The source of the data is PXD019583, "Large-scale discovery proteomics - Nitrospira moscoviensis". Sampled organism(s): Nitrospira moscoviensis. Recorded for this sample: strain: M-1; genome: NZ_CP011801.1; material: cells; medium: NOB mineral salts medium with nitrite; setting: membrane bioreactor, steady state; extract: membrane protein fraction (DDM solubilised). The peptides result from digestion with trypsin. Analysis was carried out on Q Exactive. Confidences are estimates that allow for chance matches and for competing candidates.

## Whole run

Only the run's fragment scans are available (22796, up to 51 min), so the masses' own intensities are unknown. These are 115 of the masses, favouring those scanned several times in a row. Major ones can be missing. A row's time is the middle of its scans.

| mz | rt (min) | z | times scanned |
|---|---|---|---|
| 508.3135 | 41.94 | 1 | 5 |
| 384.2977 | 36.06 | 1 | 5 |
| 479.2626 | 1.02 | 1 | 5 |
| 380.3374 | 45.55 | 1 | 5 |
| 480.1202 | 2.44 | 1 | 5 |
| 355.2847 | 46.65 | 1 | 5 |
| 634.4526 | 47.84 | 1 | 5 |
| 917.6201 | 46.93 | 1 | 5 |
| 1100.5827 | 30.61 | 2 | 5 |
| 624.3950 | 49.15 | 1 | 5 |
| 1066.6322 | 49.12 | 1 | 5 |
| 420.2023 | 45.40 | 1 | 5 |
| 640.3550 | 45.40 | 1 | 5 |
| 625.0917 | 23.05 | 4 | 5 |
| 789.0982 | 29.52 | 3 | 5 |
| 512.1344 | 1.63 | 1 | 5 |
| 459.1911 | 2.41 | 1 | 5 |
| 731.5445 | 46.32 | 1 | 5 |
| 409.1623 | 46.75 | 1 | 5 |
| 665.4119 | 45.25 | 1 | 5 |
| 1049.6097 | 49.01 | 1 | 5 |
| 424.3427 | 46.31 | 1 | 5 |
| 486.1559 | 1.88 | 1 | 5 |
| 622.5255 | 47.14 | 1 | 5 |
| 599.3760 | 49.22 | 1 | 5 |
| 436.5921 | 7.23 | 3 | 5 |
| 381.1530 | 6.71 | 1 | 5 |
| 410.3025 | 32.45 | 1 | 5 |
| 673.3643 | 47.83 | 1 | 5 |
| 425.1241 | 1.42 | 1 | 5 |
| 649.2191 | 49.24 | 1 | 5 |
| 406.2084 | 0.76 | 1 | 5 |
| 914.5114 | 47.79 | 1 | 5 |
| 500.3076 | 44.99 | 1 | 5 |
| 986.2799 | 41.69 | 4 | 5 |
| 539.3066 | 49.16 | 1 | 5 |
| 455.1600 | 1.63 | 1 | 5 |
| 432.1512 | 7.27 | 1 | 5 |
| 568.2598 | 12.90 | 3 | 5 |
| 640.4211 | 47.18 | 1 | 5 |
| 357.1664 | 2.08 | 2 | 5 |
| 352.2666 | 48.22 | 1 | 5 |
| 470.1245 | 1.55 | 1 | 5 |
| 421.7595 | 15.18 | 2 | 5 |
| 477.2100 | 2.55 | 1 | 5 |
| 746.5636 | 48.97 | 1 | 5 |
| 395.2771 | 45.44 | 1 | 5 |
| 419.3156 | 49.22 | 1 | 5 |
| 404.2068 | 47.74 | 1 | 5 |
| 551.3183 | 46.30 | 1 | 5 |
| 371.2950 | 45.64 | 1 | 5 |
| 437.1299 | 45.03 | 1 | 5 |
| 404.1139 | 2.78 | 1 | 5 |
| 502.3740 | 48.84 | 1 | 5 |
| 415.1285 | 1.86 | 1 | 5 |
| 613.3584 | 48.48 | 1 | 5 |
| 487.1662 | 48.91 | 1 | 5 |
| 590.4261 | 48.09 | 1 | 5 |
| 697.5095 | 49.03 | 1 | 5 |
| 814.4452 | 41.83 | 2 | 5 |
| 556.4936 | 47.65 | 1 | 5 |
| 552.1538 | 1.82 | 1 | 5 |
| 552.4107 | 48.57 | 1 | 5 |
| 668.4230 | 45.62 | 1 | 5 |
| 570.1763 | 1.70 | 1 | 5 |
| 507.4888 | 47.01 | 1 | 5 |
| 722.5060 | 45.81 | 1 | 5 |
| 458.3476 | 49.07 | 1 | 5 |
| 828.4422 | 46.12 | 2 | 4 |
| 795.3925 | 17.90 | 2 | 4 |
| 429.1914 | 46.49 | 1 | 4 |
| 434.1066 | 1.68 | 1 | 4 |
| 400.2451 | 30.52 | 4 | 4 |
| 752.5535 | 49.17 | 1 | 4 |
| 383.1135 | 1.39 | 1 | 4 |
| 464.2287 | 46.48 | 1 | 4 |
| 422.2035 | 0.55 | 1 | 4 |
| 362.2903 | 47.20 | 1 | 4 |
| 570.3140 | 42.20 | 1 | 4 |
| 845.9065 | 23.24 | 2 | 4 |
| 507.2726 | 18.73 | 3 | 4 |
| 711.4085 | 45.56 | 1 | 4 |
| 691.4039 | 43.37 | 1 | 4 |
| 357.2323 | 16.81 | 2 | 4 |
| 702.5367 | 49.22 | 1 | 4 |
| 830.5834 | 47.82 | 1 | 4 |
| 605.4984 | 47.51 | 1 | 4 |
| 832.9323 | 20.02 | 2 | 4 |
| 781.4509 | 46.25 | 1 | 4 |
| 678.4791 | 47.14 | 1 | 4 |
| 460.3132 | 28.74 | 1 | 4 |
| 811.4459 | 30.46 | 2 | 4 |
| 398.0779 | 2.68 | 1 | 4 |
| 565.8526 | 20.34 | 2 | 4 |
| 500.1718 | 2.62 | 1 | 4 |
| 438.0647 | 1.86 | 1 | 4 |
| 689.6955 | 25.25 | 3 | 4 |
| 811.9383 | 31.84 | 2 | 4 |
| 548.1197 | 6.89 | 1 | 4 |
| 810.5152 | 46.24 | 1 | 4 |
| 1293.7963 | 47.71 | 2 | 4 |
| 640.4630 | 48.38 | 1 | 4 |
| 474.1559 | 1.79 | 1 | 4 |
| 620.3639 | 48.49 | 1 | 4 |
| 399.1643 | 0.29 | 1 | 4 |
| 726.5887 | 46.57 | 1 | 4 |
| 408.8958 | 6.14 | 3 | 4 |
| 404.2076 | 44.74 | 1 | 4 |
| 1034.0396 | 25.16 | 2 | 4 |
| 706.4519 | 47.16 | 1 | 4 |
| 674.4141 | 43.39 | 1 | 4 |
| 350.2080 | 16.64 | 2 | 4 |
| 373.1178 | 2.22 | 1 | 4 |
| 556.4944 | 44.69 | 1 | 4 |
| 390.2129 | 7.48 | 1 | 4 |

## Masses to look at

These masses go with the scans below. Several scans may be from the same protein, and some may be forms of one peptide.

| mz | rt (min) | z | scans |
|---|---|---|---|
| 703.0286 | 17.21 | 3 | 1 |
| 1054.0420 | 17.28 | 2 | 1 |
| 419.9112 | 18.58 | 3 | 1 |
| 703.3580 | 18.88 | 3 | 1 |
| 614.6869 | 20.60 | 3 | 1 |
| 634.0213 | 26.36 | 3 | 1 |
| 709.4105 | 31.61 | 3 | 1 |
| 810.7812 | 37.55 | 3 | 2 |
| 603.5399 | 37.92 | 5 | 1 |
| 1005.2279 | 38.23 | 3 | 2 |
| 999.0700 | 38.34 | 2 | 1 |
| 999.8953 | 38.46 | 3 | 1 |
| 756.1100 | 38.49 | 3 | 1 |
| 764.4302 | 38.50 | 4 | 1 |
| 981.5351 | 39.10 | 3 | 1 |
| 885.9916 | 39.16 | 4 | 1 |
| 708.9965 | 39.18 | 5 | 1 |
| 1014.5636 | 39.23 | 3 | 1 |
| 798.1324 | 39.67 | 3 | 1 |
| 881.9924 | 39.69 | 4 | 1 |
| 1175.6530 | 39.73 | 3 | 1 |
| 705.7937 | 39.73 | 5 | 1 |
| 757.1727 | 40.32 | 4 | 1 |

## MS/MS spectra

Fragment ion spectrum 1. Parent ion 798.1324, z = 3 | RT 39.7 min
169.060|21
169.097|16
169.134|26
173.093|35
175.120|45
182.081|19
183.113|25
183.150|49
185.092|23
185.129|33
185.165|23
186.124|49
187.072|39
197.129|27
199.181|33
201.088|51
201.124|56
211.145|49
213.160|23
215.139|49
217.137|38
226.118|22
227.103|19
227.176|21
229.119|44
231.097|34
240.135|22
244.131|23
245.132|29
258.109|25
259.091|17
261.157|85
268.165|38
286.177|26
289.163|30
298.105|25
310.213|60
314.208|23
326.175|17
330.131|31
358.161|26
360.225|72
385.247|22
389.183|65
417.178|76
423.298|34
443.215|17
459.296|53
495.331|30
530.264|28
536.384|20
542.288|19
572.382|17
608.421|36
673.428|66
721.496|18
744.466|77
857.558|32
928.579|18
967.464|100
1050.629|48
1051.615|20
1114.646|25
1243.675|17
Matched peaks:
y2+: 261.157
y3+: 360.225
y4+: 459.296
y5+: 572.382
y6+: 673.428
y7+: 744.466
y8+: 857.558
y9+: 928.579
y11+: 1114.646
y12+: 1243.675
b2+: 186.124
b5+: 495.331
b6+: 608.421
b7+: 721.496
b10+: 1050.629
y2-NH3+: 244.131
b2-NH3+: 169.097
internal-GEA: 258.109
internal-LAT-H2O: 268.165
internal-LAT: 286.177
internal-PLV: 310.213
internal-TLV: 314.208
internal-AEE: 330.131
internal-EEV: 358.161
internal-ATLV: 385.247
internal-PLVI: 423.298
internal-IAEE: 443.215
internal-PLVII: 536.384
Proposed peptide: GKPLVIIAEEVEGEALATLVVNK (0.99)
Source protein: Chaperonin GroEL (groEL, A0A0K2G9S5)

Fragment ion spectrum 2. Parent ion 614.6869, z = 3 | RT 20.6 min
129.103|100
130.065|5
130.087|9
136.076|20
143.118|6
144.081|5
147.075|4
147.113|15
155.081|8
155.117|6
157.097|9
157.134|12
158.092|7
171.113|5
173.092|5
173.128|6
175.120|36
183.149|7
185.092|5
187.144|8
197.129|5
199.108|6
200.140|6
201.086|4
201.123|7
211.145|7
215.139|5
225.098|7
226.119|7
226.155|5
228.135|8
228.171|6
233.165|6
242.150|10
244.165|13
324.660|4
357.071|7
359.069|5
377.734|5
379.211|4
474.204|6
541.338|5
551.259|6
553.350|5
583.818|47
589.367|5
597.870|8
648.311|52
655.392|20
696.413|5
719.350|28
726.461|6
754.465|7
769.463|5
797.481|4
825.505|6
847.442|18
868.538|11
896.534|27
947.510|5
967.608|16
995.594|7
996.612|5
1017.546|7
Matched peaks:
y1+: 175.120
y5+: 551.259
y6+: 648.311
y6++: 324.660
y7+: 719.350
y8+: 847.442
y10+: 1017.546
b6+: 655.392
b7+: 754.465
b7++: 377.734
b8+: 825.505
b9+: 896.534
b10+: 995.594
b12++: 597.870
y1-NH3+: 158.092
b11-H2O++: 553.350
a7+: 726.461
a9+: 868.538
a10+: 967.608
internal-APG: 226.119
internal-VAA: 242.150
Proposed peptide: LRGTLNVAAVKAPGFGDR (0.99)
Source protein: Chaperonin GroEL (groEL, A0A0K2G9S5)

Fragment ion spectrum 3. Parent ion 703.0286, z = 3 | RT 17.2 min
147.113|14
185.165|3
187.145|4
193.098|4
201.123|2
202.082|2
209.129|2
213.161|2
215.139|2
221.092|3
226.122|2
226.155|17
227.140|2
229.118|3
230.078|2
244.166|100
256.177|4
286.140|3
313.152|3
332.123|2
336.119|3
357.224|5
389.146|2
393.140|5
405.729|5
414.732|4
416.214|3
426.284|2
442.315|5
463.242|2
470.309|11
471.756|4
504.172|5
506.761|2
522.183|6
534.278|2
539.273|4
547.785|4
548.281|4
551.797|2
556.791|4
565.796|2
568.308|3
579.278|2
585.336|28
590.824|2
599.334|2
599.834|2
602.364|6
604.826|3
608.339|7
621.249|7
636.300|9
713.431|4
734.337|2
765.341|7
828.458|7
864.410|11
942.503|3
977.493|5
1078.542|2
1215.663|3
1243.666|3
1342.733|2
Matched peaks:
y1+: 147.113
y2+: 244.166
y4+: 416.214
y5+: 579.278
y6+: 636.300
y7+: 765.341
y8+: 864.410
y9+: 977.493
y10+: 1078.542
b2+: 256.177
b3+: 357.224
b4+: 470.309
b5+: 585.336
b6+: 713.431
b7+: 828.458
b7++: 414.732
b8+: 942.503
b8++: 471.756
b10++: 565.796
b11+: 1243.666
b12+: 1342.733
y2-H2O+: 226.155
y2-NH3+: 227.140
b5-NH3+: 568.308
b7-H2O++: 405.729
b8-NH3++: 463.242
b9-NH3++: 506.761
b10-H2O++: 556.791
a4+: 442.315
a11+: 1215.663
internal-IV-CO: 185.165
internal-TI-CO: 187.145
internal-GY-CO: 193.098
internal-VT: 201.123
internal-NS: 202.082
internal-IV: 213.161
internal-TI: 215.139
internal-GY: 221.092
internal-ID: 229.118
internal-DN: 230.078
internal-VEG: 286.140
internal-YGD: 336.119
internal-GYGD: 393.140
Proposed peptide: RVTIDKDNSTIVEGYGDPK (0.99)
Source protein: Chaperonin GroEL (groEL, A0A0K2G9S5)

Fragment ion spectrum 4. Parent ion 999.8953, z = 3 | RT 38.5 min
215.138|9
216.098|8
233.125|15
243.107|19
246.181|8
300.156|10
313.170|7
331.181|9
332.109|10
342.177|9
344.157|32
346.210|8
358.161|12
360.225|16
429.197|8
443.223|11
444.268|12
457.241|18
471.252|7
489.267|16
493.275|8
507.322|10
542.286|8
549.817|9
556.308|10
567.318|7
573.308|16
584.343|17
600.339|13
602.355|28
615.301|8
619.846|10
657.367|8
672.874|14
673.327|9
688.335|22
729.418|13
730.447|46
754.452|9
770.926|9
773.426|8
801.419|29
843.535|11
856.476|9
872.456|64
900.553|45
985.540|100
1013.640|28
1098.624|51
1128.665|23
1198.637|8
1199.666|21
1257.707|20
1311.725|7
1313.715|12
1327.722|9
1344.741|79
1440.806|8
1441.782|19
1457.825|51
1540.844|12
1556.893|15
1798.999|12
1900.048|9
Matched peaks:
y2+: 246.181
y3+: 360.225
y4+: 489.267
y5+: 602.355
y6+: 730.447
y7+: 843.535
y8+: 900.553
y9+: 1013.640
y9++: 507.322
y10+: 1128.665
y11+: 1257.707
y12+: 1344.741
y12++: 672.874
y13+: 1457.825
y13++: 729.418
y14+: 1556.893
y17+: 1798.999
y18+: 1900.048
b3+: 331.181
b4+: 444.268
b5+: 573.308
b6+: 688.335
b7+: 801.419
b8+: 872.456
b9+: 985.540
b9++: 493.275
b10+: 1098.624
b10++: 549.817
b11+: 1199.666
b11++: 600.339
b13+: 1313.715
b13++: 657.367
b14+: 1441.782
b15+: 1540.844
b15++: 770.926
y4-H2O+: 471.252
y5-H2O+: 584.343
y12-NH3+: 1327.722
y13-NH3+: 1440.806
b3-H2O+: 313.170
b12-H2O++: 619.846
a7+: 773.426
internal-LT: 215.138
internal-TGG: 216.098
internal-GGQ: 243.107
internal-DIA: 300.156
internal-SED: 332.109
internal-GGQV: 342.177
internal-TGGQ: 344.157
internal-LED: 358.161
internal-EDIA: 429.197
Proposed peptide: KAMLEDIAILTGGQVISEDLGIKLENVK (0.99)
Source protein: Chaperonin GroEL (groEL, A0A0K2G9S5)

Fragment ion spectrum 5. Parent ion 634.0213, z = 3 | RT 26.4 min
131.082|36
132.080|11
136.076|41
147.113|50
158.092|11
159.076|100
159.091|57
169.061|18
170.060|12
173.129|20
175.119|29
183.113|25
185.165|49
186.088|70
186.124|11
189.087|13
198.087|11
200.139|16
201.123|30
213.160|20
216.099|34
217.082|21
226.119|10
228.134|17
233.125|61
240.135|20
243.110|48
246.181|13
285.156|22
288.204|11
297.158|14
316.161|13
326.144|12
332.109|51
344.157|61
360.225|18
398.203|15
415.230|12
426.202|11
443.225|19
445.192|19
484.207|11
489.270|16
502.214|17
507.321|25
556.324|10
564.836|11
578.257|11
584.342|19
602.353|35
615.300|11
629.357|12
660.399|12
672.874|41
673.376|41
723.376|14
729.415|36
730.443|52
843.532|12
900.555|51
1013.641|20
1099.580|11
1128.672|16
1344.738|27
Against scan 4, this peptide measures about 1097.62 Da lighter. Recurring here: that scan's y7+, y8+, y9+, y9++, y10+, y12+, y12++ and y13++. Moved by the same mass: that scan's b13+ to 216.099 (b3+ here), b14+ to 344.157 (b4+ here), b15+ to 443.225 (b5+ here).
Matched peaks:
y1+: 147.113
y2+: 246.181
y3+: 360.225
y4+: 489.270
y5+: 602.353
y6+: 730.443
y7+: 843.532
y8+: 900.555
y9+: 1013.641
y9++: 507.321
y10+: 1128.672
y10++: 564.836
y11++: 629.357
y12+: 1344.738
y12++: 672.874
y13++: 729.415
b2+: 159.076
b3+: 216.099
b4+: 344.157
b5+: 443.225
y5-H2O+: 584.342
y10-NH3++: 556.324
b3-H2O+: 198.087
b4-H2O+: 326.144
b5-NH3+: 426.202
a2+: 131.082
a4+: 316.161
a5+: 415.230
internal-GQ-CO: 158.092
internal-IS-CO: 173.129
internal-IS-H2O: 183.113
internal-VI-CO: 185.165
internal-GQ: 186.088
internal-SE-CO: 189.087
internal-QV-CO: 200.139
internal-IS: 201.123
internal-VI: 213.160
internal-SE: 217.082
internal-QV: 228.134
internal-GGQ: 243.110
internal-GQV: 285.156
internal-SED: 332.109
internal-ISED: 445.192
y12++ iso1: 673.376
Proposed peptide: TGGQVISEDLGIKLENVK (0.99)
Source protein: Chaperonin GroEL (groEL, A0A0K2G9S5)

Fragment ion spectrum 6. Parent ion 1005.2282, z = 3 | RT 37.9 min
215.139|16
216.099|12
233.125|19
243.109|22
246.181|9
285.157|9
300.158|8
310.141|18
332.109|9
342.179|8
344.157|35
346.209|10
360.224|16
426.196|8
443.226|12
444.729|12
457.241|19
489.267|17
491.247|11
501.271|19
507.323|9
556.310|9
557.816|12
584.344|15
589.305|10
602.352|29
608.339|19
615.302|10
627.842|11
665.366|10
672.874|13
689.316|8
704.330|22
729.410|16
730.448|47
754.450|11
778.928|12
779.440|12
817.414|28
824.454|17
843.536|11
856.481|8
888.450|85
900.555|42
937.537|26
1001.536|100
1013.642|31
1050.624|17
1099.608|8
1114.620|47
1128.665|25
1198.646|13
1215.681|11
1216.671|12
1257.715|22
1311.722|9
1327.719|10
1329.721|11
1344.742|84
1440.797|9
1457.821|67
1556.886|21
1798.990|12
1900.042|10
Relative to scan 4, the neutral mass is about 16.00 Da heavier. The peaks in common include that scan's y11+, y12+, y12++, y13+, y13++, y14+, y17+ and y18+. Shifted by that mass: that scan's b5+ to 589.305, b6+ to 704.330, b7+ to 817.414, b8+ to 888.450, b9+ to 1001.536.
Matched peaks:
y2+: 246.181
y3+: 360.224
y4+: 489.267
y5+: 602.352
y6+: 730.448
y7+: 843.536
y8+: 900.555
y9+: 1013.642
y9++: 507.323
y10+: 1128.665
y11+: 1257.715
y12+: 1344.742
y12++: 672.874
y13+: 1457.821
y13++: 729.410
y14+: 1556.886
y17+: 1798.990
y18+: 1900.042
b5+: 589.305
b6+: 704.330
b7+: 817.414
b8+: 888.450
b8++: 444.729
b9+: 1001.536
b9++: 501.271
b10+: 1114.620
b10++: 557.816
b11+: 1215.681
b11++: 608.339
b13+: 1329.721
b13++: 665.366
b15++: 778.928
b25++: 1327.719
y5-H2O+: 584.344
y13-NH3+: 1440.797
b6-NH3++: 344.157
b8-CH4SO+: 824.454
b9-CH4SO+: 937.537
b10-CH4SO+: 1050.624
b11-NH3+: 1198.646
b12-H2O++: 627.842
internal-LT: 215.139
internal-TGG: 216.099
internal-GGQ: 243.109
internal-GQV: 285.157
internal-DIA: 300.158
internal-SED: 332.109
internal-GGQV: 342.179
Proposed peptide: KAM(ox)LEDIAILTGGQVISEDLGIKLENVK (0.99)
Source protein: Chaperonin GroEL (groEL, A0A0K2G9S5)

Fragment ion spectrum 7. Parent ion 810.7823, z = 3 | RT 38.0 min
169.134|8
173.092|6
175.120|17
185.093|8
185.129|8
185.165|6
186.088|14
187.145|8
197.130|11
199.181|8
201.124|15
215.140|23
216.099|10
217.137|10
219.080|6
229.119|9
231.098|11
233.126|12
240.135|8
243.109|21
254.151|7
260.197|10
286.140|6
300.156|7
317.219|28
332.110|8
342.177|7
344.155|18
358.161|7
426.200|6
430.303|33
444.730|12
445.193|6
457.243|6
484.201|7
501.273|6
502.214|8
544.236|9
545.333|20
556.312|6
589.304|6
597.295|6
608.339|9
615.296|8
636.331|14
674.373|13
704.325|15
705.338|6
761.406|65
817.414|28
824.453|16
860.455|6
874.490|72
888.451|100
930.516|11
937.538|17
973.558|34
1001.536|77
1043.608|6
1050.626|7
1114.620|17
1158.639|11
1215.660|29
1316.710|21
Compared with scan 6, the neutral mass is about 583.34 Da lighter. Shared peaks include that scan's b7+, b8+, b8++, b9+, b9++, b10+, b11+ and b11++. Shifted by that mass: scan 6's y7+ to 260.197 (y2+ here), y8+ to 317.219 (y3+ here), y9+ to 430.303 (y4+ here), y10+ to 545.333 (y5+ here), y11+ to 674.373 (y6+ here).
Matched peaks:
y2+: 260.197
y3+: 317.219
y4+: 430.303
y5+: 545.333
y6+: 674.373
y7+: 761.406
y8+: 874.490
y9+: 973.558
y11+: 1158.639
y13+: 1316.710
b5+: 589.304
b6+: 704.325
b7+: 817.414
b8+: 888.451
b8++: 444.730
b9+: 1001.536
b9++: 501.273
b10+: 1114.620
b11+: 1215.660
b11++: 608.339
b6-NH3++: 344.155
b8-CH4SO+: 824.453
b9-CH4SO+: 937.538
b10-CH4SO+: 1050.626
a8+: 860.455
internal-IA: 185.129
internal-GQ: 186.088
internal-LT-CO: 187.145
internal-LT-H2O: 197.130
internal-IS: 201.124
internal-LT: 215.140
internal-TGG: 216.099
internal-AM(ox): 219.080
internal-DI: 229.119
internal-GGQ: 243.109
internal-DLG: 286.140
internal-DIA: 300.156
internal-SED: 332.110
internal-GGQV: 342.177
internal-LED: 358.161
internal-ISED: 445.193
Proposed peptide: KAM(ox)LEDIAILTGGQVISEDLGIK (0.99)
Source protein: Chaperonin GroEL (groEL, A0A0K2G9S5)

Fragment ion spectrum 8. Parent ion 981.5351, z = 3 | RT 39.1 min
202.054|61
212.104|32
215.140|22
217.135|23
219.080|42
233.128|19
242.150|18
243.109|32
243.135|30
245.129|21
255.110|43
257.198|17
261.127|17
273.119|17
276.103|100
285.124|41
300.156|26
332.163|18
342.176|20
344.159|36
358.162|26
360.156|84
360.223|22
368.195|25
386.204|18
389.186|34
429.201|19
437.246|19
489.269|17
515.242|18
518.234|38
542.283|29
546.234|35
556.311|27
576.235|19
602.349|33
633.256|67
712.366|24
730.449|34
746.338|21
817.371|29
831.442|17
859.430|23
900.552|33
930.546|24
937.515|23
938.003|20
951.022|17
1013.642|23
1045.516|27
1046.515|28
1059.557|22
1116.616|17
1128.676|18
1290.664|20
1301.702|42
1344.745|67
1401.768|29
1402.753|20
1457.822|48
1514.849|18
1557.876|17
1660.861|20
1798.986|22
Relative to scan 6, this peptide measures about 71.08 Da lighter. Recurring here: scan 6's y5+, y6+, y8+, y9+, y10+, y12+, y13+ and y17+. Moved by the same mass: that scan's b5+ to 518.234 (b4+ here), b6+ to 633.256 (b5+ here), b7+ to 746.338 (b6+ here), b8+ to 817.371 (b7+ here).
Matched peaks:
y3+: 360.223
y4+: 489.269
y5+: 602.349
y6+: 730.449
y8+: 900.552
y9+: 1013.642
y10+: 1128.676
y12+: 1344.745
y13+: 1457.822
y17+: 1798.986
b2+: 276.103
b3+: 389.186
b4+: 518.234
b5+: 633.256
b6+: 746.338
b7+: 817.371
y10-NH3++: 556.311
b2-CH4SO+: 212.104
internal-GGQ: 243.109
internal-DIA: 300.156
internal-GGQV: 342.176
internal-TGGQ: 344.159
internal-LED: 358.162
internal-EDIA: 429.201
Proposed peptide: (cam)-AM(ox)LEDIAILTGGQVISEDLGIKLENVK (0.65)
Source protein: Chaperonin GroEL (groEL, A0A0K2G9S5), if the peptide is right

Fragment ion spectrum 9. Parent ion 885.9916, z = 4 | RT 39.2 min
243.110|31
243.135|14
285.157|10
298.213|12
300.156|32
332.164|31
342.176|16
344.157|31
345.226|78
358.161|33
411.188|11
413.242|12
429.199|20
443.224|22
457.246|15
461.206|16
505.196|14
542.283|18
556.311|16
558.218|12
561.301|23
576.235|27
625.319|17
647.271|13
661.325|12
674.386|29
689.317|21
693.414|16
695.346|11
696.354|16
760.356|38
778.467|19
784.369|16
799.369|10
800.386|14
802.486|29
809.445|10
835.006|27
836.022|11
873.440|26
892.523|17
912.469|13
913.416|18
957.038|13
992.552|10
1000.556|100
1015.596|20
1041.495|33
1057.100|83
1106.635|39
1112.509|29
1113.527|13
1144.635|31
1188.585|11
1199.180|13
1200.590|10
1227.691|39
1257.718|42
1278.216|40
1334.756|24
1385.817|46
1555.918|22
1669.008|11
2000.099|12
Matched peaks:
y3+: 345.226
y5+: 561.301
y6+: 674.386
y7+: 802.486
y9+: 1015.596
y10+: 1144.635
y11+: 1257.718
y12+: 1385.817
y12++: 693.414
y14+: 1555.918
y14++: 778.467
y15+: 1669.008
y15++: 835.006
y16++: 892.523
y17++: 957.038
y18+: 2000.099
y18++: 1000.556
y19++: 1057.100
y20++: 1106.635
y22++: 1199.180
y23++: 1227.691
y24++: 1278.216
y25++: 1334.756
b3+: 332.164
b4+: 461.206
b5+: 576.235
b6+: 689.317
b7+: 760.356
b8+: 873.440
y4-NH3+: 443.224
b5-H2O+: 558.218
b6-CH4SO+: 625.319
b7-CH4SO+: 696.354
b8-CH4SO+: 809.445
a6+: 661.325
internal-GGQ: 243.110
internal-LE: 243.135
internal-GQV: 285.157
internal-IAI: 298.213
internal-DIA: 300.156
internal-GGQV: 342.176
internal-TGGQ: 344.157
internal-LED: 358.161
internal-DIAI: 413.242
internal-EDIA: 429.199
internal-M(ox)LED: 505.196
Proposed peptide: AM(ox)LEDIAILTGGQVISEDLGIKLENVKLTDLGR (0.99)
Source protein: Chaperonin GroEL (groEL, A0A0K2G9S5)

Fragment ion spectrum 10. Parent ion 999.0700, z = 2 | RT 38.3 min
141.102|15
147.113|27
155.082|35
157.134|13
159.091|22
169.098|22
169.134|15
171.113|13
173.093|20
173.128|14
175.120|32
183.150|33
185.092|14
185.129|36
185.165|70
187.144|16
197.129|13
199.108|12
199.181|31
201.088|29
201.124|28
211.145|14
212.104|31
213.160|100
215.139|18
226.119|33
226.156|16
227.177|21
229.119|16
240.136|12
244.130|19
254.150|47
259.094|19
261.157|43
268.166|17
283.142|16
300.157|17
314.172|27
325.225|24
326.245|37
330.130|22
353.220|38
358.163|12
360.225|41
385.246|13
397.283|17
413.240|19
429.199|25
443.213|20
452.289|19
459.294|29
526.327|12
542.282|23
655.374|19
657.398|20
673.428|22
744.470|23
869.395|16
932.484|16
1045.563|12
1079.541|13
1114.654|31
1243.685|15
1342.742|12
Compared with scan 1, the neutral mass is about 395.25 Da lighter. Shared peaks include scan 1's y2+, y3+, y4+, y6+, y7+, y11+ and y12+. Moved by the same mass: scan 1's b7+ to 326.245 (b3+ here), b10+ to 655.374 (b6+ here).
Matched peaks:
y1+: 147.113
y2+: 261.157
y3+: 360.225
y4+: 459.294
y6+: 673.428
y7+: 744.470
y11+: 1114.654
y12+: 1243.685
b2+: 213.160
b3+: 326.245
b4+: 397.283
b5+: 526.327
b6+: 655.374
y2-NH3+: 244.130
a2+: 185.165
internal-IAE: 314.172
internal-AEE: 330.130
internal-EEV: 358.163
internal-ATLV: 385.246
internal-AEEV: 429.199
internal-IAEE: 443.213
Proposed peptide: VIIAEEVEGEALATLVVNK (0.99)
Source protein: Chaperonin GroEL (groEL, A0A0K2G9S5)

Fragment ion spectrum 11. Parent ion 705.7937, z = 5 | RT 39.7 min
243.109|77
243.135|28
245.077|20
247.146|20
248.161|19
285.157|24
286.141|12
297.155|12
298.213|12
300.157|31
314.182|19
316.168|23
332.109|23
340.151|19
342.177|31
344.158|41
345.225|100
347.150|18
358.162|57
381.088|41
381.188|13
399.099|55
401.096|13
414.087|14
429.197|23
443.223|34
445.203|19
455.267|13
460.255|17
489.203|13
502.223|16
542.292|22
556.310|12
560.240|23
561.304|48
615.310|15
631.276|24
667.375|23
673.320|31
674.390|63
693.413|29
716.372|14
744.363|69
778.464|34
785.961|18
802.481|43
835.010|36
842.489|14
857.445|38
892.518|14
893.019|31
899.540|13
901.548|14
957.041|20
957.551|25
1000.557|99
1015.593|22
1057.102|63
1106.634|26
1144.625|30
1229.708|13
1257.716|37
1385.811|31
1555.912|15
Against scan 9, the neutral mass is about 16.01 Da lighter. The peaks in common include that scan's y14+, y14++, y15++, y16++, y17++, y18++, y19++ and y20++. Shifted by that mass: scan 9's b5+ to 560.240, b6+ to 673.320, b7+ to 744.363, b8+ to 857.445.
Matched peaks:
y3+: 345.225
y4+: 460.255
y5+: 561.304
y6+: 674.390
y7+: 802.481
y8+: 901.548
y9+: 1015.593
y10+: 1144.625
y11+: 1257.716
y12+: 1385.811
y12++: 693.413
y14+: 1555.912
y14++: 778.464
y15++: 835.010
y16++: 892.518
y17++: 957.041
y18++: 1000.557
y18+++: 667.375
y19++: 1057.102
y20++: 1106.634
b3+: 316.168
b5+: 560.240
b6+: 673.320
b7+: 744.363
b8+: 857.445
y4-NH3+: 443.223
a7+: 716.372
internal-GGQ: 243.109
internal-LE: 243.135
internal-ED: 245.077
internal-GQV: 285.157
internal-DLG: 286.141
internal-IAI: 298.213
internal-DIA: 300.157
internal-SED: 332.109
internal-LED-H2O: 340.151
internal-GGQV: 342.177
internal-TGGQ: 344.158
internal-LED: 358.162
internal-EDIA: 429.197
internal-MLED: 489.203
y17++ iso1: 957.551
Proposed peptide: AMLEDIAILTGGQVISEDLGIKLENVKLTDLGR (0.99)
Source protein: Chaperonin GroEL (groEL, A0A0K2G9S5)

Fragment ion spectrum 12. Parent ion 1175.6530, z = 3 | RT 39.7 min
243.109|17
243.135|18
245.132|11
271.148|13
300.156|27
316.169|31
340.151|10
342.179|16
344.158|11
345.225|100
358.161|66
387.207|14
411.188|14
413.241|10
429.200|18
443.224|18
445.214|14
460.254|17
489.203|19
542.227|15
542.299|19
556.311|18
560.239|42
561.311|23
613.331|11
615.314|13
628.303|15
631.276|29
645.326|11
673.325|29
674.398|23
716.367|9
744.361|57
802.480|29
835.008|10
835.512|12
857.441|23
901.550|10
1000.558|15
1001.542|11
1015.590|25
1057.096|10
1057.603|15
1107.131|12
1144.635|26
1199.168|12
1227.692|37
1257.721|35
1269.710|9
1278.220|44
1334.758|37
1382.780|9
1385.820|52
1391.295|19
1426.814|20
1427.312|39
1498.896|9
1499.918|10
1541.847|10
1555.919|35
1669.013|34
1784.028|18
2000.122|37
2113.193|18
Same neutral mass as scan 11, at another charge and at about the same time. Recurring here: scan 11's y9+, y10+, y11+, y12+, y14+, y15++, y18++ and y19++.
Matched peaks:
y3+: 345.225
y4+: 460.254
y7+: 802.480
y8+: 901.550
y9+: 1015.590
y10+: 1144.635
y11+: 1257.721
y12+: 1385.820
y13+: 1498.896
y14+: 1555.919
y15+: 1669.013
y15++: 835.008
y16+: 1784.028
y18+: 2000.122
y18++: 1000.558
y19+: 2113.193
y19++: 1057.096
y22++: 1199.168
y23++: 1227.692
y24++: 1278.220
y25++: 1334.758
y26++: 1391.295
y27++: 1426.814
b3+: 316.169
b4+: 445.214
b5+: 560.239
b6+: 673.325
b7+: 744.361
b8+: 857.441
y4-NH3+: 443.224
y24-NH3++: 1269.710
y26-NH3++: 1382.780
b5-H2O+: 542.227
a6+: 645.326
a7+: 716.367
internal-GGQ: 243.109
internal-LE: 243.135
internal-ML: 245.132
internal-DIA: 300.156
internal-LED-H2O: 340.151
internal-GGQV: 342.179
internal-TGGQ: 344.158
internal-LED: 358.161
internal-DIAI: 413.241
internal-EDIA: 429.200
internal-MLED: 489.203
y15++ iso1: 835.512
y19++ iso1: 1057.603
y27++ iso1: 1427.312
Proposed peptide: AMLEDIAILTGGQVISEDLGIKLENVKLTDLGR (0.99)
Source protein: Chaperonin GroEL (groEL, A0A0K2G9S5)

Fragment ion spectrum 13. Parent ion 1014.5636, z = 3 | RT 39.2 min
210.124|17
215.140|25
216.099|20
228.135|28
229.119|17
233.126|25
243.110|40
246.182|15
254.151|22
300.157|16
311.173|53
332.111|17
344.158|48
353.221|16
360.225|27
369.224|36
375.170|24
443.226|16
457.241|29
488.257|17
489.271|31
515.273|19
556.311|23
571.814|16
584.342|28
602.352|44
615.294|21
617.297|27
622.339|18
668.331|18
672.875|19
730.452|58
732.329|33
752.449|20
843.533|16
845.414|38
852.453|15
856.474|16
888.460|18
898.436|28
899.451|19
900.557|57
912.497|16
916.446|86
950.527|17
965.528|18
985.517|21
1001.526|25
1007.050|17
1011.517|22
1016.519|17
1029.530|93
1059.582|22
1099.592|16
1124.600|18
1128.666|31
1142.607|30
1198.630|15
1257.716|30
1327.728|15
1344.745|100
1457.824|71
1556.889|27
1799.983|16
Against scan 6, the neutral mass is about 28.01 Da heavier. Recurring here: that scan's y7+, y8+, y10+, y11+, y12+, y12++, y13+ and y14+. Shifted by that mass: scan 6's b5+ to 617.297, b6+ to 732.329, b7+ to 845.414, b8+ to 916.446, b9+ to 1029.530.
Matched peaks:
y2+: 246.182
y3+: 360.225
y4+: 489.271
y5+: 602.352
y6+: 730.452
y7+: 843.533
y8+: 900.557
y10+: 1128.666
y11+: 1257.716
y12+: 1344.745
y12++: 672.875
y13+: 1457.824
y14+: 1556.889
y18++: 950.527
b2+: 228.135
b3+: 375.170
b4+: 488.257
b5+: 617.297
b6+: 732.329
b7+: 845.414
b8+: 916.446
b9+: 1029.530
b9++: 515.273
b10+: 1142.607
b10++: 571.814
b11++: 622.339
y5-H2O+: 584.342
y12-NH3+: 1327.728
b2-H2O+: 210.124
b3-CH4SO+: 311.173
b6-CH4SO+: 668.331
b8-CH4SO+: 852.453
b8-H2O+: 898.436
b9-CH4SO+: 965.528
b9-H2O+: 1011.517
b10-H2O+: 1124.600
internal-LT: 215.140
internal-TGG: 216.099
internal-DI: 229.119
internal-GGQ: 243.110
internal-DIA: 300.157
internal-SED: 332.111
internal-TGGQ: 344.158
Proposed peptide: (fo)-KAM(ox)LEDIAILTGGQVISEDLGIKLENVK (0.90)
Source protein: Chaperonin GroEL (groEL, A0A0K2G9S5)

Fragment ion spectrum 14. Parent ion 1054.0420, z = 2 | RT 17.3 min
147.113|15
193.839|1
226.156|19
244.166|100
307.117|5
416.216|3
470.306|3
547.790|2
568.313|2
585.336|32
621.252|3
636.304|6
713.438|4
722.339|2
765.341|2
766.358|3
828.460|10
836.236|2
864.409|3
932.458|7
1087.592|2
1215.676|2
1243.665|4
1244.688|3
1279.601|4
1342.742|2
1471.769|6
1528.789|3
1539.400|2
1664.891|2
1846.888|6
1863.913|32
Same neutral mass as scan 3, in a different charge state and at about the same time. Shared peaks include scan 3's b11+, b12+, y1+, y2+, y4+, y6+, y7+ and y8+.
Matched peaks:
y1+: 147.113
y2+: 244.166
y4+: 416.216
y6+: 636.304
y7+: 765.341
y8+: 864.409
y12+: 1279.601
b4+: 470.306
b5+: 585.336
b6+: 713.438
b7+: 828.460
b11+: 1243.665
b12+: 1342.742
b13+: 1471.769
b14+: 1528.789
b17+: 1863.913
b17++: 932.458
y2-H2O+: 226.156
b5-NH3+: 568.313
b17-NH3+: 1846.888
a11+: 1215.676
Proposed peptide: RVTIDKDNSTIVEGYGDPK (0.99)
Source protein: Chaperonin GroEL (groEL, A0A0K2G9S5)

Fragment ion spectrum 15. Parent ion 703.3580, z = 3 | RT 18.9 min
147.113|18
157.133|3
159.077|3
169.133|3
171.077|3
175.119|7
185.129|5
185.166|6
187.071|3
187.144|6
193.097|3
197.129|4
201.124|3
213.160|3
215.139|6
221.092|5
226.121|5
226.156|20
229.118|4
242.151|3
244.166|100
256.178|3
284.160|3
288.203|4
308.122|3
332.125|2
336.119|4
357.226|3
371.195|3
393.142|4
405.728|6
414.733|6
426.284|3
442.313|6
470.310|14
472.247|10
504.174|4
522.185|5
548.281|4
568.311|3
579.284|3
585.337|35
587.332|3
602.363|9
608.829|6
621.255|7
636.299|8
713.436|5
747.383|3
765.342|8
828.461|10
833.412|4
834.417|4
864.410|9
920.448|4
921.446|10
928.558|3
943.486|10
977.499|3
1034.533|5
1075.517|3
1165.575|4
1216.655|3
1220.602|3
Relative to scan 14, this peptide measures about 0.98 Da heavier. The peaks in common include that scan's b5+, b6+, b7+, y1+, y2+, y6+, y7+ and y8+.
Matched peaks:
y1+: 147.113
y2+: 244.166
y5+: 579.284
y6+: 636.299
y7+: 765.342
y8+: 864.410
y9+: 977.499
y11+: 1165.575
b2+: 256.178
b3+: 357.226
b4+: 470.310
b5+: 585.337
b6+: 713.436
b7+: 828.461
b7++: 414.733
b8+: 943.486
b8++: 472.247
y2-H2O+: 226.156
b5-NH3+: 568.311
b7-H2O++: 405.728
a4+: 442.313
internal-EG-CO: 159.077
internal-IV-CO: 185.166
internal-EG: 187.071
internal-TI-CO: 187.144
internal-GY-CO: 193.097
internal-TI-H2O: 197.129
internal-VT: 201.124
internal-IV: 213.160
internal-TI: 215.139
internal-GY: 221.092
internal-ID: 229.118
internal-YGD: 336.119
internal-GYGD: 393.142
Proposed peptide: RVTIDKDN(deam)STIVEGYGDPK (0.99)
Source protein: Chaperonin GroEL (groEL, A0A0K2G9S5)

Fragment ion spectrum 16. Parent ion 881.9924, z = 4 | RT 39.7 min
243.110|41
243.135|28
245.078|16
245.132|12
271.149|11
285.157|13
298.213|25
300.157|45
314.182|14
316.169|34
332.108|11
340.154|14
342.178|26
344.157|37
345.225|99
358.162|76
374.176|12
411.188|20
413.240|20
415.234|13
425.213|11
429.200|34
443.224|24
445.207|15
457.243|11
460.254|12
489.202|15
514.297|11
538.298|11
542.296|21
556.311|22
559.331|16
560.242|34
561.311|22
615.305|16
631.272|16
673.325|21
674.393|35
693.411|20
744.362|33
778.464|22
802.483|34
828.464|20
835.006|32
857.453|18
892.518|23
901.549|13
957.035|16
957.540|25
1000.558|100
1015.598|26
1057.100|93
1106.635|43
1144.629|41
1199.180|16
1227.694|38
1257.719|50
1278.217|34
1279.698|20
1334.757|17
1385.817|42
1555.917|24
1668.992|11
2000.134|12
The same neutral mass as scan 12, in a different charge state and at about the same time. Shared peaks include that scan's y15++, y18+, y18++, y19++, y22++, y23++, y24++ and y25++.
Matched peaks:
y3+: 345.225
y4+: 460.254
y6+: 674.393
y7+: 802.483
y8+: 901.549
y9+: 1015.598
y10+: 1144.629
y11+: 1257.719
y12+: 1385.817
y12++: 693.411
y14+: 1555.917
y14++: 778.464
y15+: 1668.992
y15++: 835.006
y16++: 892.518
y17++: 957.035
y18+: 2000.134
y18++: 1000.558
y19++: 1057.100
y20++: 1106.635
y22++: 1199.180
y23++: 1227.694
y24++: 1278.217
y25++: 1334.757
b3+: 316.169
b4+: 445.207
b5+: 560.242
b6+: 673.325
b7+: 744.362
b8+: 857.453
y4-NH3+: 443.224
internal-GGQ: 243.110
internal-LE: 243.135
internal-ED: 245.078
internal-ML: 245.132
internal-GQV: 285.157
internal-IAI: 298.213
internal-DIA: 300.157
internal-SED: 332.108
internal-LED-H2O: 340.154
internal-GGQV: 342.178
internal-TGGQ: 344.157
internal-LED: 358.162
internal-MLE: 374.176
internal-DIAI: 413.240
internal-EDIA: 429.200
internal-MLED: 489.202
y17++ iso1: 957.540
Proposed peptide: AMLEDIAILTGGQVISEDLGIKLENVKLTDLGR (0.99)
Source protein: Chaperonin GroEL (groEL, A0A0K2G9S5)

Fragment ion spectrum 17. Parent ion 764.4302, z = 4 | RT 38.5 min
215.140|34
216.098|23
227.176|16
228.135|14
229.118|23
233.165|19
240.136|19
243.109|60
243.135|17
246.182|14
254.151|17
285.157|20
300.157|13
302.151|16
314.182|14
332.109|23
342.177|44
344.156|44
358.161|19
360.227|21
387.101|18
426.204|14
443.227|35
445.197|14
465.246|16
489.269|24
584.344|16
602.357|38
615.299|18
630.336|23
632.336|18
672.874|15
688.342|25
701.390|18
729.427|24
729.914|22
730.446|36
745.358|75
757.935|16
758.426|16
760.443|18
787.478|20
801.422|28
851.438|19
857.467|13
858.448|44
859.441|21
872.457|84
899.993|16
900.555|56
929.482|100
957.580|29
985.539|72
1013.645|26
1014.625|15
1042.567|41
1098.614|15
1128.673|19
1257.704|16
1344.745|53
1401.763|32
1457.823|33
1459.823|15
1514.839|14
Matched peaks:
y2+: 246.182
y3+: 360.227
y4+: 489.269
y5+: 602.357
y6+: 730.446
y8+: 900.555
y9+: 1013.645
y10+: 1128.673
y11+: 1257.704
y12+: 1344.745
y12++: 672.874
y13+: 1457.823
y13++: 729.427
y17++: 899.993
b5+: 630.336
b6+: 745.358
b7+: 858.448
b8+: 929.482
b8++: 465.246
b9+: 1042.567
y5-H2O+: 584.344
b2-NH3+: 240.136
internal-LT: 215.140
internal-TGG: 216.098
internal-IL: 227.176
internal-QV: 228.135
internal-DI: 229.118
internal-GGQ: 243.109
internal-LE: 243.135
internal-GQV: 285.157
internal-DIA: 300.157
internal-SED: 332.109
internal-GGQV: 342.177
internal-TGGQ: 344.156
internal-LED: 358.161
internal-ISED: 445.197
Proposed peptide: (cam)-KAMLEDIAILTGGQVISEDLGIKLENVK (0.45); or K(cam)AMLEDIAILTGGQVISEDLGIKLENVK (0.20)
Source protein: Chaperonin GroEL (groEL, A0A0K2G9S5), if the peptide is right

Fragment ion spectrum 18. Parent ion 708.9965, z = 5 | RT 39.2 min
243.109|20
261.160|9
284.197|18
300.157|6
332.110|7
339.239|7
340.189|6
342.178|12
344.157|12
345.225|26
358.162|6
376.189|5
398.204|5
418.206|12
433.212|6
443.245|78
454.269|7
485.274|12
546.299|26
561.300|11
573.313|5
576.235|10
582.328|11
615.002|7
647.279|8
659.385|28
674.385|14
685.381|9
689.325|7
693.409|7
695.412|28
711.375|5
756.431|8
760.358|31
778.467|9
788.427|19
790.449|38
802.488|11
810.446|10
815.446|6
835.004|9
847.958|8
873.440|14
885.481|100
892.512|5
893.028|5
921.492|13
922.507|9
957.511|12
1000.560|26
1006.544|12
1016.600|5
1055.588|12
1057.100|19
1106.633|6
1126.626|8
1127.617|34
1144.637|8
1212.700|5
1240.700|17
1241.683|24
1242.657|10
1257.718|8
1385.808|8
Same neutral mass as scan 9, in a different charge state and at about the same time. The peaks in common include scan 9's y12+, y12++, y14++, y15++, y16++, y18++, y19++ and y20++.
Matched peaks:
y3+: 345.225
y5+: 561.300
y6+: 674.385
y7+: 802.488
y10+: 1144.637
y11+: 1257.718
y12+: 1385.808
y12++: 693.409
y14++: 778.467
y15++: 835.004
y16++: 892.512
y18++: 1000.560
y19++: 1057.100
y20++: 1106.633
b5+: 576.235
b6+: 689.325
b7+: 760.358
b8+: 873.440
y10-H2O+: 1126.626
y10-NH3+: 1127.617
y11-NH3+: 1240.700
internal-GGQ: 243.109
internal-LGI: 284.197
internal-DIA: 300.157
internal-SED: 332.110
internal-GGQV: 342.178
internal-TGGQ: 344.157
internal-LED: 358.162
internal-KLEN: 485.274
Proposed peptide: AM(ox)LEDIAILTGGQVISEDLGIKLENVKLTDLGR (0.90)
Source protein: Chaperonin GroEL (groEL, A0A0K2G9S5)

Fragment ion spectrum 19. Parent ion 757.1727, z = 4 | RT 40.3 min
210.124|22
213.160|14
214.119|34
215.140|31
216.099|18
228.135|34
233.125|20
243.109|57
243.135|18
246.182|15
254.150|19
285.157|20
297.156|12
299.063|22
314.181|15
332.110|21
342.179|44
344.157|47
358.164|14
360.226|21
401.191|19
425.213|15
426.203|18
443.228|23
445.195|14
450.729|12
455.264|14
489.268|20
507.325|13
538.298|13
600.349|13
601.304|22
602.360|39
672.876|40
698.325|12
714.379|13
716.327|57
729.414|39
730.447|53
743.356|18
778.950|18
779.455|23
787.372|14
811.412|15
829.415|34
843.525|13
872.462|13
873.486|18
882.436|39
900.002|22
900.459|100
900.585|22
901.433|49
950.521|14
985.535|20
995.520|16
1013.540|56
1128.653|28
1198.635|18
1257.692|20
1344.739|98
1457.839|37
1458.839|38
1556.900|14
Compared with scan 13, the neutral mass is about 16.01 Da lighter. Shared peaks include scan 13's y7+, y10+, y11+, y12+, y12++, y13+, y14+ and y18++. Moved by the same mass: scan 13's b5+ to 601.304, b6+ to 716.327, b7+ to 829.415, b8+ to 900.459, b9+ to 1013.540.
Matched peaks:
y2+: 246.182
y3+: 360.226
y4+: 489.268
y5+: 602.360
y6+: 730.447
y7+: 843.525
y9++: 507.325
y10+: 1128.653
y11+: 1257.692
y12+: 1344.739
y12++: 672.876
y13+: 1457.839
y13++: 729.414
y14+: 1556.900
y14++: 778.950
y17++: 900.002
y18++: 950.521
b2+: 228.135
b5+: 601.304
b6+: 716.327
b7+: 829.415
b8+: 900.459
b8++: 450.729
b9+: 1013.540
b2-H2O+: 210.124
b6-H2O+: 698.325
b7-H2O+: 811.412
b8-H2O+: 882.436
b9-H2O+: 995.520
a8+: 872.462
a9+: 985.535
internal-VI: 213.160
internal-NV: 214.119
internal-LT: 215.140
internal-TGG: 216.099
internal-GGQ: 243.109
internal-LE: 243.135
internal-GQV: 285.157
internal-SED: 332.110
internal-GGQV: 342.179
internal-TGGQ: 344.157
internal-LED: 358.164
internal-ISED: 445.195
y14++ iso1: 779.455
y13+ iso1: 1458.839
Proposed peptide: (fo)-KAMLEDIAILTGGQVISEDLGIKLENVK (0.90)
Source protein: Chaperonin GroEL (groEL, A0A0K2G9S5)

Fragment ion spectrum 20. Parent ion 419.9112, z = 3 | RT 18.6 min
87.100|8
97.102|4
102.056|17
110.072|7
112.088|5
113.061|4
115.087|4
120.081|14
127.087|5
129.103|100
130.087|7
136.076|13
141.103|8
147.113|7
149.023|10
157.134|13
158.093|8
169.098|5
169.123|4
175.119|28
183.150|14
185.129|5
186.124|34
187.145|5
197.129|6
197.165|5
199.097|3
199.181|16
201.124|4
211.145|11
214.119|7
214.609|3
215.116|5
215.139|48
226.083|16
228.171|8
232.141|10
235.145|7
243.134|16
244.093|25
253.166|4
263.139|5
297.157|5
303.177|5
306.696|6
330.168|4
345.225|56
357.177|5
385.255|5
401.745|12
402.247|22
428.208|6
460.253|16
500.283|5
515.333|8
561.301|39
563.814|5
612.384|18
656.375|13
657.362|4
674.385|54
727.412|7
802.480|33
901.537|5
Compared with scan 11, this peptide measures about 2267.22 Da lighter. Shared peaks include that scan's y3+, y4+, y5+, y6+ and y7+.
Matched peaks:
y1+: 175.119
y2+: 232.141
y3+: 345.225
y4+: 460.253
y5+: 561.301
y6+: 674.385
y7+: 802.480
y7++: 401.745
b2+: 243.134
b3+: 357.177
y1-NH3+: 158.093
y2-NH3+: 215.116
y6-H2O+: 656.375
y6-NH3+: 657.362
y10-H2O++: 563.814
a2+: 215.139
internal-NV-CO: 186.124
internal-NV: 214.119
internal-EN-H2O: 226.083
internal-VK: 228.171
internal-EN: 244.093
internal-LTD: 330.168
Imm-E: 102.056
Imm-R-NH3: 112.088
Proposed peptide: LENVKLTDLGR (0.99)
Source protein: Chaperonin GroEL (groEL, A0A0K2G9S5)

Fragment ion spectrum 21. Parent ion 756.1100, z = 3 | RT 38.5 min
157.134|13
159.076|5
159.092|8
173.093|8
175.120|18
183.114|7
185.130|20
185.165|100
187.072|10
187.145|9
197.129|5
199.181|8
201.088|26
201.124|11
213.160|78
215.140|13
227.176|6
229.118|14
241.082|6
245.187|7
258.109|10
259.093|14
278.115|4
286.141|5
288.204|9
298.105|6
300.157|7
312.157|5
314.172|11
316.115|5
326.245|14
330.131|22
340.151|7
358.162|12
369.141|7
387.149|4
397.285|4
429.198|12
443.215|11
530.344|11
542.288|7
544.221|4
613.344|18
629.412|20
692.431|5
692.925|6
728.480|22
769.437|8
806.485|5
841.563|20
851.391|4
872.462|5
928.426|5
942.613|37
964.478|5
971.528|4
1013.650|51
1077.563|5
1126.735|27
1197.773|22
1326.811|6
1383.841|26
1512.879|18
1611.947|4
Relative to scan 10, this peptide measures about 269.18 Da heavier. The peaks in common include scan 10's b2+, b3+ and b4+. Shifted by that mass: scan 10's y2+ to 530.344 (y4+ here), y3+ to 629.412 (y5+ here), y4+ to 728.480 (y6+ here), y6+ to 942.613 (y8+ here), y7+ to 1013.650 (y9+ here).
Matched peaks:
y1+: 175.120
y2+: 288.204
y4+: 530.344
y5+: 629.412
y6+: 728.480
y7+: 841.563
y8+: 942.613
y9+: 1013.650
y10+: 1126.735
y11+: 1197.773
y12+: 1326.811
y13+: 1383.841
y14+: 1512.879
y15+: 1611.947
y15++: 806.485
b2+: 213.160
b3+: 326.245
b4+: 397.285
a2+: 185.165
internal-IA-CO: 157.134
internal-EG-CO: 159.076
internal-AT: 173.093
internal-IA: 185.130
internal-EG: 187.072
internal-TL-CO: 187.145
internal-TL-H2O: 197.129
internal-II-CO: 199.181
internal-AE: 201.088
internal-EV-CO: 201.124
internal-TL: 215.140
internal-II: 227.176
internal-EV: 229.118
internal-EE-H2O: 241.082
internal-GEA: 258.109
internal-EE: 259.093
internal-VEG: 286.141
internal-EGE-H2O: 298.105
internal-IAE: 314.172
internal-EGE: 316.115
internal-AEE: 330.131
internal-EEV-H2O: 340.151
internal-EEV: 358.162
internal-EGEA: 387.149
internal-AEEV: 429.198
internal-IAEE: 443.215
Proposed peptide: VIIAEEVEGEALATLVVNKLR (0.99)
Source protein: Chaperonin GroEL (groEL, A0A0K2G9S5)

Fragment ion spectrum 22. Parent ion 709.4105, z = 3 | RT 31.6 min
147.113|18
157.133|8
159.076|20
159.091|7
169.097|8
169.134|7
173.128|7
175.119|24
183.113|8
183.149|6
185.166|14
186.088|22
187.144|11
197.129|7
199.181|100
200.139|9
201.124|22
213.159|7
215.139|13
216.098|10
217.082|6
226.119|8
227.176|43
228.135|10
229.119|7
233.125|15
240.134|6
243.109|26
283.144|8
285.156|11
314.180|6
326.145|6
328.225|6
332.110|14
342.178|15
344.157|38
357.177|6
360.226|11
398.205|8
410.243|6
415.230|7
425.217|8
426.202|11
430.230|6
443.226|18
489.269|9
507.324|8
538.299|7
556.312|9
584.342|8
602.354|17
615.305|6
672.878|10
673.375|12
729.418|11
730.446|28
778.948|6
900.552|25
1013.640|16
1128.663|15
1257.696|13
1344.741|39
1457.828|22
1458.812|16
Relative to scan 5, the neutral mass is about 226.17 Da heavier. The peaks in common include scan 5's y6+, y8+, y9+, y9++, y10+, y12+, y12++ and y13++.
Matched peaks:
y1+: 147.113
y3+: 360.226
y4+: 489.269
y5+: 602.354
y6+: 730.446
y8+: 900.552
y9+: 1013.640
y9++: 507.324
y10+: 1128.663
y11+: 1257.696
y12+: 1344.741
y12++: 672.878
y13+: 1457.828
y13++: 729.418
y14++: 778.948
b2+: 227.176
b3+: 328.225
y5-H2O+: 584.342
a2+: 199.181
internal-TG: 159.076
internal-IS-CO: 173.128
internal-IS-H2O: 183.113
internal-VI-CO: 185.166
internal-GQ: 186.088
internal-LT-CO: 187.144
internal-LT-H2O: 197.129
internal-QV-CO: 200.139
internal-IS: 201.124
internal-VI: 213.159
internal-LT: 215.139
internal-TGG: 216.098
internal-SE: 217.082
internal-QV: 228.135
internal-DL: 229.119
internal-GGQ: 243.109
internal-GQV: 285.156
internal-SED: 332.110
internal-GGQV: 342.178
internal-TGGQ: 344.157
internal-LEN: 357.177
y12++ iso1: 673.375
Proposed peptide: ILTGGQVISEDLGIKLENVK (0.99)
Source protein: Chaperonin GroEL (groEL, A0A0K2G9S5)

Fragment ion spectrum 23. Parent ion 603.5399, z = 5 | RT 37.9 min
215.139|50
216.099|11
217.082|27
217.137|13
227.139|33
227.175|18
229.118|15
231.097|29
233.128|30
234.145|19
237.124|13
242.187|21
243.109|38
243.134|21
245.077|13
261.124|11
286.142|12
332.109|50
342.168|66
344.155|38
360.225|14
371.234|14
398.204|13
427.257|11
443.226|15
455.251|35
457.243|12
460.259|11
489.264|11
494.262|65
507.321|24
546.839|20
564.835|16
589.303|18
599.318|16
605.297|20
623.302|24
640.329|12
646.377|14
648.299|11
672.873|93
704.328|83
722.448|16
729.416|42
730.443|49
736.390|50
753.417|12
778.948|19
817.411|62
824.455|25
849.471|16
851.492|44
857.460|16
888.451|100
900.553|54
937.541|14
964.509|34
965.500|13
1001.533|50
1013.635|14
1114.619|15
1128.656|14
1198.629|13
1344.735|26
The same neutral mass as scan 6, in a different charge state and at about the same time. Shared peaks include scan 6's y6+, y8+, y9+, y9++, y10+, y12+, y12++ and y13++.
Matched peaks:
y3+: 360.225
y4+: 489.264
y6+: 730.443
y8+: 900.553
y9+: 1013.635
y9++: 507.321
y10+: 1128.656
y10++: 564.835
y12+: 1344.735
y12++: 672.873
y13++: 729.416
y14++: 778.948
b4+: 460.259
b5+: 589.303
b6+: 704.328
b7+: 817.411
b8+: 888.451
b9+: 1001.533
b10+: 1114.619
b6-CH4SO+: 640.329
b6-NH3++: 344.155
b7-CH4SO+: 753.417
b8-CH4SO+: 824.455
b9-CH4SO+: 937.541
b11-NH3+: 1198.629
internal-LT: 215.139
internal-TGG: 216.099
internal-SE: 217.082
internal-IL: 227.175
internal-DI: 229.118
internal-IK: 242.187
internal-GGQ: 243.109
internal-LE: 243.134
internal-ED: 245.077
internal-M(ox)L: 261.124
internal-DLG: 286.142
internal-SED: 332.109
Proposed peptide: KAM(ox)LEDIAILTGGQVISEDLGIKLENVK (0.99)
Source protein: Chaperonin GroEL (groEL, A0A0K2G9S5)

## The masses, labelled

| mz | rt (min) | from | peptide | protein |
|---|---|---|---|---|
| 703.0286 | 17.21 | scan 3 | RVTIDKDNSTIVEGYGDPK | groEL |
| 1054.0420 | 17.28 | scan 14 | RVTIDKDNSTIVEGYGDPK | groEL |
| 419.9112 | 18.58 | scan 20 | LENVKLTDLGR | groEL |
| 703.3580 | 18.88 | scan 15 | RVTIDKDN(deam)STIVEGYGDPK | groEL |
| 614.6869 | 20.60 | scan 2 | LRGTLNVAAVKAPGFGDR | groEL |
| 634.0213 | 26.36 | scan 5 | TGGQVISEDLGIKLENVK | groEL |
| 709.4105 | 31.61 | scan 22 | ILTGGQVISEDLGIKLENVK | groEL |
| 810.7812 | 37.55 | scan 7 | KAM(ox)LEDIAILTGGQVISEDLGIK | groEL |
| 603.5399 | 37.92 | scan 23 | KAM(ox)LEDIAILTGGQVISEDLGIKLENVK | groEL |
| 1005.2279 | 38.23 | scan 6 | KAM(ox)LEDIAILTGGQVISEDLGIKLENVK | groEL |
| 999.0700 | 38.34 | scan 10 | VIIAEEVEGEALATLVVNK | groEL |
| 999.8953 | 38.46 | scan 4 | KAMLEDIAILTGGQVISEDLGIKLENVK | groEL |
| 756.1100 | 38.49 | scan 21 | VIIAEEVEGEALATLVVNKLR | groEL |
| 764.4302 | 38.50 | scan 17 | (cam)-KAMLEDIAILTGGQVISEDLGIKLENVK (only a guess) | groEL, if the peptide is right |
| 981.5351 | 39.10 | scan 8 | (cam)-AM(ox)LEDIAILTGGQVISEDLGIKLENVK (uncertain) | groEL, if the peptide is right |
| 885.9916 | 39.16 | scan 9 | AM(ox)LEDIAILTGGQVISEDLGIKLENVKLTDLGR | groEL |
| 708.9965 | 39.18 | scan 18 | AM(ox)LEDIAILTGGQVISEDLGIKLENVKLTDLGR | groEL |
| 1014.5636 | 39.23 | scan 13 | (fo)-KAM(ox)LEDIAILTGGQVISEDLGIKLENVK | groEL |
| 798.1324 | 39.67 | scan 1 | GKPLVIIAEEVEGEALATLVVNK | groEL |
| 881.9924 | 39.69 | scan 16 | AMLEDIAILTGGQVISEDLGIKLENVKLTDLGR | groEL |
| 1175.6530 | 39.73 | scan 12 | AMLEDIAILTGGQVISEDLGIKLENVKLTDLGR | groEL |
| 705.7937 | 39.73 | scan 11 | AMLEDIAILTGGQVISEDLGIKLENVKLTDLGR | groEL |
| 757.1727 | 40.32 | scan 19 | (fo)-KAMLEDIAILTGGQVISEDLGIKLENVK | groEL |

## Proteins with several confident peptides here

- Scans 1, 2, 3, 4, 5, 6, 7, 9, 10, 11, 12, 13, 14, 15, 16, 18, 19, 20, 21, 22 and 23: 11 peptides of Chaperonin GroEL (groEL, A0A0K2G9S5). These scans cover residues 243-283, 285-318 and 321-339 of its 545 residues. Scans 8 and 17 may belong here too.